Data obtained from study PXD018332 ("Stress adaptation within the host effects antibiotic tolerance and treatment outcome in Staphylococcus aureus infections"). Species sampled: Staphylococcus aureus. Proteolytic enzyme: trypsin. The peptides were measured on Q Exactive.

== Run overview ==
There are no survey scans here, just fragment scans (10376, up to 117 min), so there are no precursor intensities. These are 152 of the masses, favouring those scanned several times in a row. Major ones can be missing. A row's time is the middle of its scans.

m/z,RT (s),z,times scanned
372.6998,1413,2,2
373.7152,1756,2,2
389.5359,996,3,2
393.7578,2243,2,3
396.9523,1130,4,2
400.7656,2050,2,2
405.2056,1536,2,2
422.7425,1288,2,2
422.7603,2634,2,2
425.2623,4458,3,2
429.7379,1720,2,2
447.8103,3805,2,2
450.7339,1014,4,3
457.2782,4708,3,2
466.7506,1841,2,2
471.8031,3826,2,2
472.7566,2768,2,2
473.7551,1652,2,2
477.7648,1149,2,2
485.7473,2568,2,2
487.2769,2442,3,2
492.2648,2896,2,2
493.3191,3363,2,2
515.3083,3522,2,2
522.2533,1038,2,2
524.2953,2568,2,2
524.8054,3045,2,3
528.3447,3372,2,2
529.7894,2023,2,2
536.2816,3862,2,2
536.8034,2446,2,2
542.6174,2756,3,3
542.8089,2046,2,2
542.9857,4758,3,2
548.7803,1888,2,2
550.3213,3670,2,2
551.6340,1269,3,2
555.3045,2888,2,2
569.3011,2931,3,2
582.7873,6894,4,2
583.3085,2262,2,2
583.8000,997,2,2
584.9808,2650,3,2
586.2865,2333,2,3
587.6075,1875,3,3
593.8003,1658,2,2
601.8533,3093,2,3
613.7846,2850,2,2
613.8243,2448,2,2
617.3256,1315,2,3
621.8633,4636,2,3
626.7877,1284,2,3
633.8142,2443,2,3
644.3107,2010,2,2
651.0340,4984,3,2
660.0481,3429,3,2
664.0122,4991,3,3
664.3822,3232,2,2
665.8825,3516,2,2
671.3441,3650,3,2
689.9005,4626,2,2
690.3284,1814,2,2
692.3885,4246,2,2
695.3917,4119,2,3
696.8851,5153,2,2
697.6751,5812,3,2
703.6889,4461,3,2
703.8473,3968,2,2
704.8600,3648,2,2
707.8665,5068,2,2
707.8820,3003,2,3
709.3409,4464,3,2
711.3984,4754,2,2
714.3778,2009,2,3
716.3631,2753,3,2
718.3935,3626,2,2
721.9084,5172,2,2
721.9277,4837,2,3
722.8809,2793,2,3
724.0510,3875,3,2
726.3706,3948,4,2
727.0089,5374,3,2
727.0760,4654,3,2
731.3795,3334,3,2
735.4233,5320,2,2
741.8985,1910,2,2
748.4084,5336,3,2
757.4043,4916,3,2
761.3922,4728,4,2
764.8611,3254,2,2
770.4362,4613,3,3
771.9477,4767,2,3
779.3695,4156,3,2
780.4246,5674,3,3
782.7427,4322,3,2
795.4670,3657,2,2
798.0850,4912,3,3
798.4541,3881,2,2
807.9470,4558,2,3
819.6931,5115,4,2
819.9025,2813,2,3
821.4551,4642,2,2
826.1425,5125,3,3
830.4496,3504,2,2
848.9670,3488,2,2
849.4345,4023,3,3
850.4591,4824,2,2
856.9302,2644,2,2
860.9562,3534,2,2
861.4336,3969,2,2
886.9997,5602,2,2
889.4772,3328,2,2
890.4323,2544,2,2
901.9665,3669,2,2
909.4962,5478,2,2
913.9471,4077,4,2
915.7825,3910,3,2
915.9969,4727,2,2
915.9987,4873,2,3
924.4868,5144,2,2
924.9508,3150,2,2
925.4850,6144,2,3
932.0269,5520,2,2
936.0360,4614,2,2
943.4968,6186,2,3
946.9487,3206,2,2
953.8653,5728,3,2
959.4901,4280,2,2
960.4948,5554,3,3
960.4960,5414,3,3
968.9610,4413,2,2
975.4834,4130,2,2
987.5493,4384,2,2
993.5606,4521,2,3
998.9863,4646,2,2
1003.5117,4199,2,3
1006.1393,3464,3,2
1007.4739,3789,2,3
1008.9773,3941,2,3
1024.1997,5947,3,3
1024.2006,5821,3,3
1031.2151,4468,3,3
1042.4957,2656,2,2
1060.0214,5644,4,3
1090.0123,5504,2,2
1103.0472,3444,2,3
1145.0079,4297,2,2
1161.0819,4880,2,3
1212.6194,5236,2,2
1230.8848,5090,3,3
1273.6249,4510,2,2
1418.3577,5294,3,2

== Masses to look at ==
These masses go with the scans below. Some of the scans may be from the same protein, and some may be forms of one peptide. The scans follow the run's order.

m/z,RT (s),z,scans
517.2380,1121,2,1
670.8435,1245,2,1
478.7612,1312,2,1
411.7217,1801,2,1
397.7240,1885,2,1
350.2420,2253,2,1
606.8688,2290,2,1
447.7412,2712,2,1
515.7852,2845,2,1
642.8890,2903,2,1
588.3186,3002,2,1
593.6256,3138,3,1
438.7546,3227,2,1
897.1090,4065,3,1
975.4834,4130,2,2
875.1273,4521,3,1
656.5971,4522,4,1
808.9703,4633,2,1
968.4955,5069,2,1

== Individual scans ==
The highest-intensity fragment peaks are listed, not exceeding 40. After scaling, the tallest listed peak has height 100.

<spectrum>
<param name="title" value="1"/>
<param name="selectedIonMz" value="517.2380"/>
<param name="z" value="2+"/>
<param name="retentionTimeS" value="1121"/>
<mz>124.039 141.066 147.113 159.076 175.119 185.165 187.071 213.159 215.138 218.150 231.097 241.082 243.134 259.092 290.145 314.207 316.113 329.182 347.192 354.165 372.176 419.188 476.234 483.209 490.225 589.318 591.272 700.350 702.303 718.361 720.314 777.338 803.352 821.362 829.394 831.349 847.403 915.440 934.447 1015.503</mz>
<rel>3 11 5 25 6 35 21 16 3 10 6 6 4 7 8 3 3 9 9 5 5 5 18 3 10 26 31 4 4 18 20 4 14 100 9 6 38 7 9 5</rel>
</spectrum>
Matched peaks: 147.113 = y(1), 159.076 = a(2), 187.071 = b(2), 218.150 = y(2), 316.113 = b(3), 329.182 = y(3)-H2O, 347.192 = y(3), 354.165 = int. EEL-H2O, 372.176 = int. EEL, 476.234 = y(4), 589.318 = y(5), 700.350 = y(6)-H2O, 718.361 = y(6), 829.394 = y(7)-H2O, 847.403 = y(7)
Proposed sequence: GEEELEEAK (0.99)
Source protein: Ribosomal RNA small subunit methyltransferase G (gidB, A0A0D6GLU2)
Likely interfering peptide: VLTETAEDR, charge 2, m/z 517.26; its peaks: 175.119 = y(1), 213.159 = b(2), 290.145 = y(2), 314.207 = b(3), 419.188 = y(3), 490.225 = y(4), 591.272 = y(5), 720.314 = y(6), 821.362 = y(7), 934.447 = y(8)

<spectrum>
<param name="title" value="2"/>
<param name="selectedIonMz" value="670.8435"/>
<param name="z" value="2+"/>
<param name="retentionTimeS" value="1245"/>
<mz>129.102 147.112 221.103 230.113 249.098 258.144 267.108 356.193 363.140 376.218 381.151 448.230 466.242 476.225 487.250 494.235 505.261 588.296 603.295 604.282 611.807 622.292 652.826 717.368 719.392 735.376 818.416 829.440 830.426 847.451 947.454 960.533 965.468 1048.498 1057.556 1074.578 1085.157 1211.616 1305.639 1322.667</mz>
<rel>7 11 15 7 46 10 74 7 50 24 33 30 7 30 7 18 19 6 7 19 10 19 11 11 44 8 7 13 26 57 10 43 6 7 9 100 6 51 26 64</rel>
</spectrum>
Matched peaks: 129.102 = y(1)-H2O, 147.112 = y(1), 230.113 = int. TQ, 249.098 = b(2)-H2O, 258.144 = y(2)-NH3, 267.108 = b(2), 356.193 = int. NIQ, 363.140 = b(3)-H2O, 376.218 = y(3), 381.151 = b(3), 466.242 = a(4), 476.225 = b(4)-H2O, 487.250 = y(4)-H2O, 494.235 = b(4), 505.261 = y(4), 588.296 = y(5)-H2O, 604.282 = b(5)-H2O, 622.292 = b(5), 717.368 = b(6)-H2O, 719.392 = y(6), 735.376 = b(6), 818.416 = b(7)-H2O, 829.440 = y(7)-H2O, 830.426 = y(7)-NH3, 847.451 = y(7), 947.454 = b(8)-H2O, 960.533 = y(8), 965.468 = b(8), 1048.498 = b(9)-H2O, 1057.556 = y(9)-NH3, 1074.578 = y(9)
Proposed sequence: EHNIQLTETQK (0.99)
Source protein: Ribosomal RNA small subunit methyltransferase G (gidB, A0A0D6GLU2)

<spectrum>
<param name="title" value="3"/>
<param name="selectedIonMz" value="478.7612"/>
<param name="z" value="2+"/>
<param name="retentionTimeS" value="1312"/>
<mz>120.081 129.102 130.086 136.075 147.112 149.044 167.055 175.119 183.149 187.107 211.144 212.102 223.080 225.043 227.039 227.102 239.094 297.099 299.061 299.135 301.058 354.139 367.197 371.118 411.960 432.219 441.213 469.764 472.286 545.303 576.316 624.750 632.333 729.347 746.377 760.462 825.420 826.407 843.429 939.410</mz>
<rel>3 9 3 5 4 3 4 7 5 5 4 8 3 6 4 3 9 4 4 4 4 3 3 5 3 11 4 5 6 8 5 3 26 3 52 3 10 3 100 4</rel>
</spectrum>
Matched peaks: 175.119 = y(1), 183.149 = a(2), 211.144 = b(2), 212.102 = int. PN, 299.135 = int. PNS, 432.219 = y(3), 545.303 = y(4), 632.333 = y(5), 729.347 = y(6)-NH3, 746.377 = y(6), 825.420 = y(7)-H2O, 826.407 = y(7)-NH3, 843.429 = y(7)
Proposed sequence: IPNSIQER (0.99)
Source protein: Protein ADP-ribosyltransferase (SAV0326, A0A0H3JQ59)

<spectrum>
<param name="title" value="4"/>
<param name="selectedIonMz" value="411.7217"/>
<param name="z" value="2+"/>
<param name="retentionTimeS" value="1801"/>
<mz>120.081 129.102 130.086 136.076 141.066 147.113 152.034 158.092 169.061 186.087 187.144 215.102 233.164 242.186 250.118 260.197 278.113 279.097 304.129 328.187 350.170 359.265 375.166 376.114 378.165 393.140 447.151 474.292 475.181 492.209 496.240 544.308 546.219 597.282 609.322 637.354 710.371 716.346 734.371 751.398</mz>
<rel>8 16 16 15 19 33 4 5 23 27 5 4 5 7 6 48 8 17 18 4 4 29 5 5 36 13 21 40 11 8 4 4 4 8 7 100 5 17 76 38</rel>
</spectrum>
Matched peaks: 129.102 = y(1)-H2O, 130.086 = y(1)-NH3, 136.076 = Imm-Y, 147.113 = y(1), 158.092 = a(2), 169.061 = b(2)-NH3, 186.087 = b(2), 215.102 = int. DV, 242.186 = y(2)-H2O, 250.118 = int. NY-CO, 260.197 = y(2), 278.113 = int. NY, 279.097 = int. YD, 328.187 = int. DVL, 359.265 = y(3), 378.165 = int. YDV, 393.140 = int. NYD, 447.151 = b(4)-NH3, 474.292 = y(4), 492.209 = int. NYDV, 546.219 = b(5)-NH3, 637.354 = y(5), 734.371 = y(6)-NH3, 751.398 = y(6)
Proposed sequence: ANYDVLK (0.99)
Source protein: Large ribosomal subunit protein uL4 (rplD, P61058)

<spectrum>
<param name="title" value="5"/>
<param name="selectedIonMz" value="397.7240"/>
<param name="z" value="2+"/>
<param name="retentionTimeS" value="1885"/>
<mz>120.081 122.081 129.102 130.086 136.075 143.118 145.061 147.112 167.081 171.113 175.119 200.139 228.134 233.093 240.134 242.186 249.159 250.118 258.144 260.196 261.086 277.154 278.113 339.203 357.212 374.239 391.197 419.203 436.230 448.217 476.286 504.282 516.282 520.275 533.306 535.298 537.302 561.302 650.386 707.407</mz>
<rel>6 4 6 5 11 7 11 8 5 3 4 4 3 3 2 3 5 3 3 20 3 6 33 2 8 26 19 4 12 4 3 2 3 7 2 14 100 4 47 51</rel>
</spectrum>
Matched peaks: 129.102 = y(1)-H2O, 130.086 = y(1)-NH3, 136.075 = Imm-Y, 143.118 = int. GL-CO, 145.061 = b(2), 147.112 = y(1), 171.113 = int. GL, 200.139 = int. NL-CO, 228.134 = int. NL, 240.134 = b(3)-H2O, 242.186 = y(2)-H2O, 249.159 = int. LY-CO, 250.118 = int. YN-CO, 258.144 = b(3), 260.196 = y(2), 277.154 = int. LY, 278.113 = int. YN, 357.212 = y(3)-NH3, 374.239 = y(3), 391.197 = int. LYN, 448.217 = int. GLYN, 504.282 = int. LYNL, 520.275 = y(4)-NH3, 537.302 = y(4), 650.386 = y(5), 707.407 = y(6)
Proposed sequence: SGLYNLK (0.99)
Source protein: Phenol-soluble modulin export ABC transporter ATP-binding protein PmtC (pmtC, A0A6G4QRE8)

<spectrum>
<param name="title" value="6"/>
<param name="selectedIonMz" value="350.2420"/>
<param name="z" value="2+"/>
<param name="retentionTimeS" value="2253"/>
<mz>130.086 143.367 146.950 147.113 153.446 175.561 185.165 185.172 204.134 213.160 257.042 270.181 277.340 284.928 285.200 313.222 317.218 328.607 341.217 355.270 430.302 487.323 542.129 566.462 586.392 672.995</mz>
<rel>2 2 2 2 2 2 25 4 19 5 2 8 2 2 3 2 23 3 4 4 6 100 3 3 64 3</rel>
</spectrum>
Matched peaks: 130.086 = y(1)-NH3, 147.113 = y(1), 185.165 = a(2), 204.134 = y(2), 213.160 = b(2), 270.181 = b(3), 317.218 = y(3), 341.217 = int. GLIG, 430.302 = y(4), 487.323 = y(5), 586.392 = y(6)
Proposed sequence: IVGLIGK (0.95)
Source protein: Phenol-soluble modulin export ABC transporter ATP-binding protein PmtC (pmtC, A0A6G4QRE8)

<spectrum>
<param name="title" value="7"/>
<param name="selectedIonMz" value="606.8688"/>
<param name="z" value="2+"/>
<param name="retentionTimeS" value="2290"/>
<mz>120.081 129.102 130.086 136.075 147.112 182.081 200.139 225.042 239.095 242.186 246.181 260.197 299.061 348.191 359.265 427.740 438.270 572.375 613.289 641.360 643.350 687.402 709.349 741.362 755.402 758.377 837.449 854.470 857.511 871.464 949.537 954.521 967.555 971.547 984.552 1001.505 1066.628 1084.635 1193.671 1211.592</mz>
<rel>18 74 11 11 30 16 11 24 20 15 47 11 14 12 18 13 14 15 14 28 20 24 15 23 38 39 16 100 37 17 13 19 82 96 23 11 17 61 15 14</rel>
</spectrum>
Matched peaks: 129.102 = y(1)-H2O, 130.086 = y(1)-NH3, 147.112 = y(1), 242.186 = b(2), 246.181 = y(2), 359.265 = y(3), 427.740 = b(8) 2+, 572.375 = y(5), 641.360 = b(6), 687.402 = y(6), 755.402 = b(7), 837.449 = b(8)-NH3, 854.470 = b(8), 857.511 = y(8), 949.537 = b(9)-H2O, 954.521 = y(9)-NH3, 967.555 = b(9), 971.547 = y(9), 1066.628 = b(10), 1084.635 = y(10)
Proposed sequence: KLNGIDNVIVK (0.99)
Source protein: Class I SAM-dependent methyltransferase (G0X02_09770, A0A6G4IWH3)

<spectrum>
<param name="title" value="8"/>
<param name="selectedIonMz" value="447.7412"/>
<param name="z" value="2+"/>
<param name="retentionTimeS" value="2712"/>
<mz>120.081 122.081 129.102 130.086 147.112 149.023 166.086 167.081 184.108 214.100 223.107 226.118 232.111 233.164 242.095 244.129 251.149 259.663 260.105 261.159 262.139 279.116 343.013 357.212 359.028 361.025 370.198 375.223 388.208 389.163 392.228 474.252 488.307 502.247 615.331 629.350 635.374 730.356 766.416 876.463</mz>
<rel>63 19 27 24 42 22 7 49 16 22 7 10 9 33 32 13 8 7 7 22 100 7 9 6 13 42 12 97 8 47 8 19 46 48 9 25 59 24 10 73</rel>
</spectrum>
Matched peaks: 120.081 = Imm-F, 129.102 = y(1)-H2O, 130.086 = y(1)-NH3, 147.112 = y(1), 232.111 = a(2), 233.164 = int. FI-CO, 242.095 = b(2)-H2O, 244.129 = y(2)-H2O, 260.105 = b(2), 261.159 = int. FI, 262.139 = y(2), 279.116 = int. MF, 357.212 = y(3)-H2O, 375.223 = y(3), 389.163 = b(3)-H2O, 488.307 = y(4), 502.247 = b(4)-H2O, 615.331 = b(5)-H2O, 635.374 = y(5), 730.356 = b(6)-H2O, 766.416 = y(6)
Proposed sequence: QMFIIDK (0.99)
Source protein: Ribosomal RNA small subunit methyltransferase G (gidB, A0A0D6GLU2)

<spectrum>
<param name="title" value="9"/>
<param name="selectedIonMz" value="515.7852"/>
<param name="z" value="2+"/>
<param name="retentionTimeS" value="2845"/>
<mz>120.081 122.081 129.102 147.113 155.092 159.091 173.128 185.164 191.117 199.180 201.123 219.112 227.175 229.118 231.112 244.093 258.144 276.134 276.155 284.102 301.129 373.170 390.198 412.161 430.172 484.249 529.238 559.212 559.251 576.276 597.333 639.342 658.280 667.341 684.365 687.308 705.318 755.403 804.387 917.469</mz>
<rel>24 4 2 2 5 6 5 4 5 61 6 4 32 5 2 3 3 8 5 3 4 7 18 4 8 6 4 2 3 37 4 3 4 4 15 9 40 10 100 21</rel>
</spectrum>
Matched peaks: 129.102 = y(1)-H2O, 147.113 = y(1), 159.091 = Imm-W, 199.180 = a(2), 201.123 = int. VE-CO, 227.175 = b(2), 229.118 = int. VE, 244.093 = int. NE, 258.144 = y(2)-H2O, 276.155 = y(2), 301.129 = int. WN, 373.170 = y(3)-NH3, 390.198 = y(3), 412.161 = int. EWN-H2O, 430.172 = int. EWN, 529.238 = int. VEWN, 559.212 = int. EWNE, 559.251 = y(4)-NH3, 576.276 = y(4), 687.308 = y(5)-H2O, 705.318 = y(5), 755.403 = b(6), 804.387 = y(6), 917.469 = y(7)
Proposed sequence: LLVEWNEK (0.90)
Source protein: Ribosomal RNA small subunit methyltransferase G (gidB, A0A0D6GLU2)

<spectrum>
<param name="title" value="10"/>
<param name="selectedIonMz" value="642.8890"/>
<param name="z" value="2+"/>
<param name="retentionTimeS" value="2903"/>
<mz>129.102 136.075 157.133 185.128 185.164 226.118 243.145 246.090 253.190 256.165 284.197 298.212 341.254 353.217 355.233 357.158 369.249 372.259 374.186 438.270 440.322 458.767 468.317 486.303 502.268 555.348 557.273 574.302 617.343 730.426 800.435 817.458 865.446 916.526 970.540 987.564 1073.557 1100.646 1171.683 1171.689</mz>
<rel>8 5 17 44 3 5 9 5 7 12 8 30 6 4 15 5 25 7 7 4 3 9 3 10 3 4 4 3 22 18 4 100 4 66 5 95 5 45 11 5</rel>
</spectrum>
Matched peaks: 129.102 = y(1)-H2O, 157.133 = a(2), 185.128 = b(2), 243.145 = int. NK, 246.090 = int. MN, 256.165 = int. AIA, 284.197 = int. IAV, 298.212 = b(3), 341.254 = a(4), 355.233 = y(3)-NH3, 369.249 = b(4), 372.259 = y(3), 374.186 = int. MNK, 440.322 = a(5), 458.767 = y(8) 2+, 468.317 = b(5), 486.303 = y(4), 555.348 = b(6), 617.343 = y(5), 730.426 = y(6), 800.435 = y(7)-NH3, 817.458 = y(7), 916.526 = y(8), 970.540 = y(9)-NH3, 987.564 = y(9), 1100.646 = y(10), 1171.689 = y(11)
Proposed sequence: LAIAVSLMNKPK (0.99)
Source protein: Phenol-soluble modulin export ABC transporter ATP-binding protein PmtC (pmtC, A0A6G4QRE8)

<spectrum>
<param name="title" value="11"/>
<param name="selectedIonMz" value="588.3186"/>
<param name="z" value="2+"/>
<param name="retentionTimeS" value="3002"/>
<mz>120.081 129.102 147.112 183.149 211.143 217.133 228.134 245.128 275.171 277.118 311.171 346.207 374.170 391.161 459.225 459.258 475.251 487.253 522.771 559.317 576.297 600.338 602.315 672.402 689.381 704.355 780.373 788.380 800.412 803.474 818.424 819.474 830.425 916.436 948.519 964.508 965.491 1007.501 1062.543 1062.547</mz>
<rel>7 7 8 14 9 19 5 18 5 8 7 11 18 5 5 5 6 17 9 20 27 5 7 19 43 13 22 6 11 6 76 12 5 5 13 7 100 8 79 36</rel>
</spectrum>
Matched peaks: 120.081 = Imm-F, 129.102 = y(1)-H2O, 147.112 = y(1), 183.149 = a(2), 211.143 = b(2), 217.133 = int. PF-CO, 245.128 = int. PF, 275.171 = y(2), 277.118 = int. FE, 346.207 = y(3), 374.170 = int. PFE, 459.258 = a(4), 475.251 = y(4), 487.253 = b(4), 522.771 = y(9)-H2O 2+, 576.297 = y(5), 600.338 = b(5), 689.381 = y(6), 800.412 = y(7)-H2O, 818.424 = y(7), 830.425 = b(7), 965.491 = y(8), 1062.547 = y(9)
Proposed sequence: LPFELTEAQK (0.99)
Source protein: ATP-dependent DNA helicase RecG (recG, P64324)

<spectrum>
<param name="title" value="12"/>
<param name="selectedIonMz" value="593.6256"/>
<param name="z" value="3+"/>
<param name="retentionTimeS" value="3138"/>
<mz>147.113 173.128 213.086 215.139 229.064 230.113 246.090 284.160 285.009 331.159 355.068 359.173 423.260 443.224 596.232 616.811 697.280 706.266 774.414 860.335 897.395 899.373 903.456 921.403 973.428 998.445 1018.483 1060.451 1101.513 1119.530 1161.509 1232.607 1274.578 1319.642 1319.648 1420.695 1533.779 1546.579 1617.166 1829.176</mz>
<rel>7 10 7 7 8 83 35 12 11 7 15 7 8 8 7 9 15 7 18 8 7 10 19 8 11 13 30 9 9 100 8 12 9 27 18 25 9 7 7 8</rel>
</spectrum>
Matched peaks: 147.113 = y(1), 215.139 = int. LT, 229.064 = b(2)-NH3, 246.090 = b(2), 359.173 = b(3), 423.260 = y(3), 443.224 = y(7)-H2O 2+, 616.811 = y(10) 2+, 774.414 = y(6), 903.456 = y(7), 1018.483 = y(8), 1101.513 = y(9)-H2O, 1119.530 = y(9), 1232.607 = y(10), 1319.648 = y(11), 1420.695 = y(12), 1533.779 = y(13)
Proposed sequence: MNLTSITDEHDVYLK (0.99)
Source protein: Ribosomal RNA small subunit methyltransferase G (gidB, A0A0D6GLU2)

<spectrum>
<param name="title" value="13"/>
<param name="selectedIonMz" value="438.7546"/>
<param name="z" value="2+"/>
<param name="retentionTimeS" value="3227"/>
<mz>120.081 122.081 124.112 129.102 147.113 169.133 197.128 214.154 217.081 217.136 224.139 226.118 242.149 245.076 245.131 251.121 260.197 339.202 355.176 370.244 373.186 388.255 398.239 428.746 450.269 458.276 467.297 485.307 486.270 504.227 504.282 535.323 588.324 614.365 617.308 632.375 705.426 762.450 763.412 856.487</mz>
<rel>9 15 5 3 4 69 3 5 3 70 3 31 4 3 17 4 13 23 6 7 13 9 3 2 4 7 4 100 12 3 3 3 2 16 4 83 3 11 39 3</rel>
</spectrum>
Matched peaks: 120.081 = Imm-F, 129.102 = y(1)-H2O, 147.113 = y(1), 214.154 = int. QL-CO, 217.136 = a(2), 226.118 = int. PQ, 242.149 = int. QL, 245.131 = b(2), 260.197 = y(2), 339.202 = int. PQL, 370.244 = y(3)-H2O, 373.186 = int. FPQ, 388.255 = y(3), 467.297 = y(4)-H2O, 485.307 = y(4), 486.270 = int. FPQL, 504.227 = int. MFPQ, 617.308 = b(5), 632.375 = y(5), 763.412 = y(6)
Proposed sequence: IMFPQLK (0.99)
Source protein: Ribosomal RNA small subunit methyltransferase G (gidB, A0A0D6GLU2)

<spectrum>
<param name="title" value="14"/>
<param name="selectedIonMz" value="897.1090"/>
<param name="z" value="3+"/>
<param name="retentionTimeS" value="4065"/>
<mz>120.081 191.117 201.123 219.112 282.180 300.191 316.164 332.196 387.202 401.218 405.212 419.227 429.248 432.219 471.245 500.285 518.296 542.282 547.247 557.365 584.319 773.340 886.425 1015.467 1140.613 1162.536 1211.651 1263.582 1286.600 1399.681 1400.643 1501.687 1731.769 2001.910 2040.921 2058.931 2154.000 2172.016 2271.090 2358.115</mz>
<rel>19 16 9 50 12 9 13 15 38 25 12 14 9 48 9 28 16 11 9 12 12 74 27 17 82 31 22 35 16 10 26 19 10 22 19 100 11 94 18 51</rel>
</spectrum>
Matched peaks: 120.081 = Imm-F, 191.117 = a(2), 201.123 = int. IS, 219.112 = b(2), 282.180 = int. ISV-H2O, 300.191 = int. ISV, 332.196 = b(3), 401.218 = b(4)-H2O, 419.227 = b(4), 432.219 = y(4), 500.285 = b(5)-H2O, 518.296 = b(5), 547.247 = y(5), 773.340 = y(7), 886.425 = y(8), 1015.467 = y(9), 1162.536 = y(10), 1263.582 = y(11), 1400.643 = y(12), 1501.687 = y(13), 1731.769 = y(15), 2001.910 = y(18), 2040.921 = y(19)-H2O, 2058.931 = y(19), 2154.000 = y(20)-H2O, 2172.016 = y(20), 2271.090 = y(21), 2358.115 = y(22)
Proposed sequence: FAISVLGGNVTETHTFELPEDAGER (0.99)
Source protein: Ribosomal RNA small subunit methyltransferase G (gidB, A0A0D6GLU2)

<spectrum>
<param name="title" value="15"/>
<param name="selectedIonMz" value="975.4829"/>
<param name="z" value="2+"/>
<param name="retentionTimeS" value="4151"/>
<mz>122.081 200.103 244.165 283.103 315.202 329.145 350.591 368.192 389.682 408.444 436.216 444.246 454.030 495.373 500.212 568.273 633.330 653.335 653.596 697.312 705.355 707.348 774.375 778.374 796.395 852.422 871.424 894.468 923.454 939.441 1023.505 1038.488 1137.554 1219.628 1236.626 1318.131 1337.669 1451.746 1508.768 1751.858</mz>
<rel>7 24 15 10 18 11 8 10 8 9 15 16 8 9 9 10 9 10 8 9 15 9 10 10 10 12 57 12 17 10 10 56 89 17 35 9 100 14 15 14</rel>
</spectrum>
Matched peaks: 200.103 = b(2), 244.165 = y(2), 315.202 = y(3), 329.145 = b(3), 444.246 = y(4), 500.212 = b(5), 697.312 = b(7)-NH3, 705.355 = y(6), 852.422 = y(7), 894.468 = b(9)-H2O, 923.454 = y(8), 1038.488 = y(9), 1137.554 = y(10), 1236.626 = y(11), 1337.669 = y(12)
Proposed sequence: AQENGLTVVDAFNFEAPK (0.99)
Source protein: Large ribosomal subunit protein uL4 (rplD, P61058)

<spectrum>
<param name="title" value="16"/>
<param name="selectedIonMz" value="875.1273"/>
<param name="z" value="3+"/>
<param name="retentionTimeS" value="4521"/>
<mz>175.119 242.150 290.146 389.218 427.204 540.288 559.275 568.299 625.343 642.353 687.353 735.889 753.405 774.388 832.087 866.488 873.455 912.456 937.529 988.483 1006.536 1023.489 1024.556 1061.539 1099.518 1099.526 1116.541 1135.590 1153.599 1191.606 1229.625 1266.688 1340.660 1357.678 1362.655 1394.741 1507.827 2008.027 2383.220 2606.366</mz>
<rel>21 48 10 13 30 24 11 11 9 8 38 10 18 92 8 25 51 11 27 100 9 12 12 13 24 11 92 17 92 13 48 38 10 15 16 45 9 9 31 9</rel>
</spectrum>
Matched peaks: 175.119 = y(1), 242.150 = b(2), 290.146 = y(2), 389.218 = b(3), 427.204 = y(3), 540.288 = y(4), 568.299 = b(10)-H2O 2+, 687.353 = y(5), 735.889 = y(12) 2+, 753.405 = b(6), 774.388 = y(6), 866.488 = b(7), 873.455 = y(7), 937.529 = b(8), 988.483 = y(8), 1006.536 = b(9)-H2O, 1024.556 = b(9), 1061.539 = y(18) 2+, 1099.518 = y(9)-NH3, 1116.541 = y(9), 1135.590 = b(10)-H2O, 1153.599 = b(10), 1191.606 = y(20) 2+, 1229.625 = y(10), 1266.688 = b(11), 1340.660 = y(11)-NH3, 1357.678 = y(11), 1394.741 = b(12), 1507.827 = b(13), 2008.027 = y(17)
Proposed sequence: IQFLNHLASELQLQDVSFIHDR (0.99)
Source protein: Ribosomal RNA small subunit methyltransferase G (gidB, A0A0D6GLU2)

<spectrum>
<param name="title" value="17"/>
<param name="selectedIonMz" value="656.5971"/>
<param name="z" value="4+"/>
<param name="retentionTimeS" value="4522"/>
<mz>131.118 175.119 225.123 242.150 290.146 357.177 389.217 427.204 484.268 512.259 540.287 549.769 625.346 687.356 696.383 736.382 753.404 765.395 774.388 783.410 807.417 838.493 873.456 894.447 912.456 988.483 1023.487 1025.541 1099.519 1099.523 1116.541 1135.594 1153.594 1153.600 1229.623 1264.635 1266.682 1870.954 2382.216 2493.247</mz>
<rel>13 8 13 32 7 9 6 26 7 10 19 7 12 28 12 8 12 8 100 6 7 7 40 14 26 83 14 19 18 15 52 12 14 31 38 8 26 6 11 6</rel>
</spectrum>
The same neutral mass as scan 16, at another charge and at about the same time. Shared peaks include scan 16's y(3), y(4), y(5), y(6), y(7), y(8), y(9) and y(10).
Matched peaks: 175.119 = y(1), 225.123 = b(2)-NH3, 242.150 = b(2), 290.146 = y(2), 357.177 = int. LQD, 389.217 = b(3), 427.204 = y(3), 512.259 = int. FLNH, 540.287 = y(4), 549.769 = y(9)-H2O 2+, 687.356 = y(5), 736.382 = b(6)-NH3, 753.404 = b(6), 774.388 = y(6), 873.456 = y(7), 988.483 = y(8), 1099.519 = y(9)-NH3, 1116.541 = y(9), 1135.594 = b(10)-H2O, 1153.600 = b(10), 1229.623 = y(10), 1266.682 = b(11), 1870.954 = y(16), 2382.216 = y(20), 2493.247 = y(21)-NH3
Proposed sequence: IQFLNHLASELQLQDVSFIHDR (0.99)
Source protein: Ribosomal RNA small subunit methyltransferase G (gidB, A0A0D6GLU2)

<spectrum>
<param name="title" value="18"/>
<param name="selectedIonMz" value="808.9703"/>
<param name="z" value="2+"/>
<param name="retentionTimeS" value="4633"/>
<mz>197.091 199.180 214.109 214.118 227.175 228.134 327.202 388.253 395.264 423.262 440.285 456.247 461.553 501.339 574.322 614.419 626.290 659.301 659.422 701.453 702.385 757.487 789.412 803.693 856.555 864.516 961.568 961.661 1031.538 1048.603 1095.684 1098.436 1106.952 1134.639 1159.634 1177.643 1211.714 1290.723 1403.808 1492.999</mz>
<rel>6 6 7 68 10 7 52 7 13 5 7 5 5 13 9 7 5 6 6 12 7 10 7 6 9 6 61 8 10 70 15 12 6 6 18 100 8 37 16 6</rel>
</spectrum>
Matched peaks: 197.091 = b(2)-NH3, 199.180 = int. LI-CO, 214.118 = b(2), 227.175 = int. LI, 228.134 = int. NL, 327.202 = b(3), 388.253 = y(3), 423.262 = b(4)-NH3, 440.285 = b(4), 501.339 = y(4), 574.322 = int. PYSLL, 614.419 = y(5), 701.453 = y(6), 864.516 = y(7), 961.568 = y(8), 1048.603 = y(9), 1159.634 = y(10)-H2O, 1177.643 = y(10), 1290.723 = y(11), 1403.808 = y(12)
Proposed sequence: VNLIESPYSLLQLK (0.99)
Source protein: ATP-dependent DNA helicase RecG (recG, P64324)

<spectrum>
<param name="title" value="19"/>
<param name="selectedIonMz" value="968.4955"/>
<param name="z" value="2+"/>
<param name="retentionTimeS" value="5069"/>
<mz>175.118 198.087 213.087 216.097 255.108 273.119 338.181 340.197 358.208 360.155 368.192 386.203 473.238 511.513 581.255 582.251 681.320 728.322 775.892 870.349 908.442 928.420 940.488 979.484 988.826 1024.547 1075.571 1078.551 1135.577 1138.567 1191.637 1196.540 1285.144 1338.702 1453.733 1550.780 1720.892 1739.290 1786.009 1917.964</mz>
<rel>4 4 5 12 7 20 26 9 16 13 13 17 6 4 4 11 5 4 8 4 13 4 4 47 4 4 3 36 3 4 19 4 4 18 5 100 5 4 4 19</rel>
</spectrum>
Matched peaks: 175.118 = y(1), 198.087 = b(2)-H2O, 213.087 = int. PD, 216.097 = b(2), 255.108 = b(3)-H2O, 273.119 = b(3), 338.181 = y(2), 358.208 = a(4), 360.155 = int. PDF, 368.192 = b(4)-H2O, 386.203 = b(4), 473.238 = int. LPDF, 581.255 = b(6)-NH3, 582.251 = y(4), 681.320 = y(5), 728.322 = b(7)-NH3, 775.892 = y(13) 2+, 908.442 = y(7), 979.484 = y(8), 1078.551 = y(9), 1191.637 = y(10), 1338.702 = y(11), 1453.733 = y(12), 1550.780 = y(13), 1720.892 = y(15)
Proposed sequence: QSGLPDFLVANLVEDYR (0.99)
Source protein: ATP-dependent DNA helicase RecG (recG, P64324)

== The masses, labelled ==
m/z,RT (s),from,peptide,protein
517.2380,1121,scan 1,GEEELEEAK,gidB
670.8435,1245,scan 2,EHNIQLTETQK,gidB
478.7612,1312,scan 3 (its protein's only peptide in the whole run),IPNSIQER,SAV0326 (rests on one peptide)
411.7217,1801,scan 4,ANYDVLK,rplD
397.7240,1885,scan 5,SGLYNLK,pmtC
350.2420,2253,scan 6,IVGLIGK,pmtC
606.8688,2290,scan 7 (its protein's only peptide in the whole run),KLNGIDNVIVK,Class I SAM-dependent methyltransferase (A0A6G4IWH3) (rests on one peptide)
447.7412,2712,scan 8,QMFIIDK,gidB
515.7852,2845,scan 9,LLVEWNEK,gidB
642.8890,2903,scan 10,LAIAVSLMNKPK,pmtC
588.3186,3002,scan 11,LPFELTEAQK,recG
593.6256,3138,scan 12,MNLTSITDEHDVYLK,gidB
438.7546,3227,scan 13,IMFPQLK,gidB
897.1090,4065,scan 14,FAISVLGGNVTETHTFELPEDAGER,gidB
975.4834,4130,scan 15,AQENGLTVVDAFNFEAPK,rplD
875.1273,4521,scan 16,IQFLNHLASELQLQDVSFIHDR,gidB
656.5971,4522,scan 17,IQFLNHLASELQLQDVSFIHDR,gidB
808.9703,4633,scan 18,VNLIESPYSLLQLK,recG
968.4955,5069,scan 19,QSGLPDFLVANLVEDYR,recG

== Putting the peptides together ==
- Scans 1, 2, 8, 9, 12, 13, 14, 16 and 17: 8 peptides of Ribosomal RNA small subunit methyltransferase G (gidB, A0A0D6GLU2). These scans cover residues 12-22, 31-53, 89-95, 106-127 and 176-216 of its 239 residues.
- Scans 4 and 15: 2 peptides of Large ribosomal subunit protein uL4 (rplD, P61058). These scans cover residues 2-8 and 118-135 of its 207 residues.
- Scans 5, 6 and 10: 3 peptides of Phenol-soluble modulin export ABC transporter ATP-binding protein PmtC (pmtC, A0A6G4QRE8). These scans cover residues 28-34, 79-85 and 128-139 of its 290 residues.
- Scans 11, 18 and 19: 3 peptides of ATP-dependent DNA helicase RecG (recG, P64324). These scans cover residues 4-17, 261-270 and 630-646 of its 686 residues.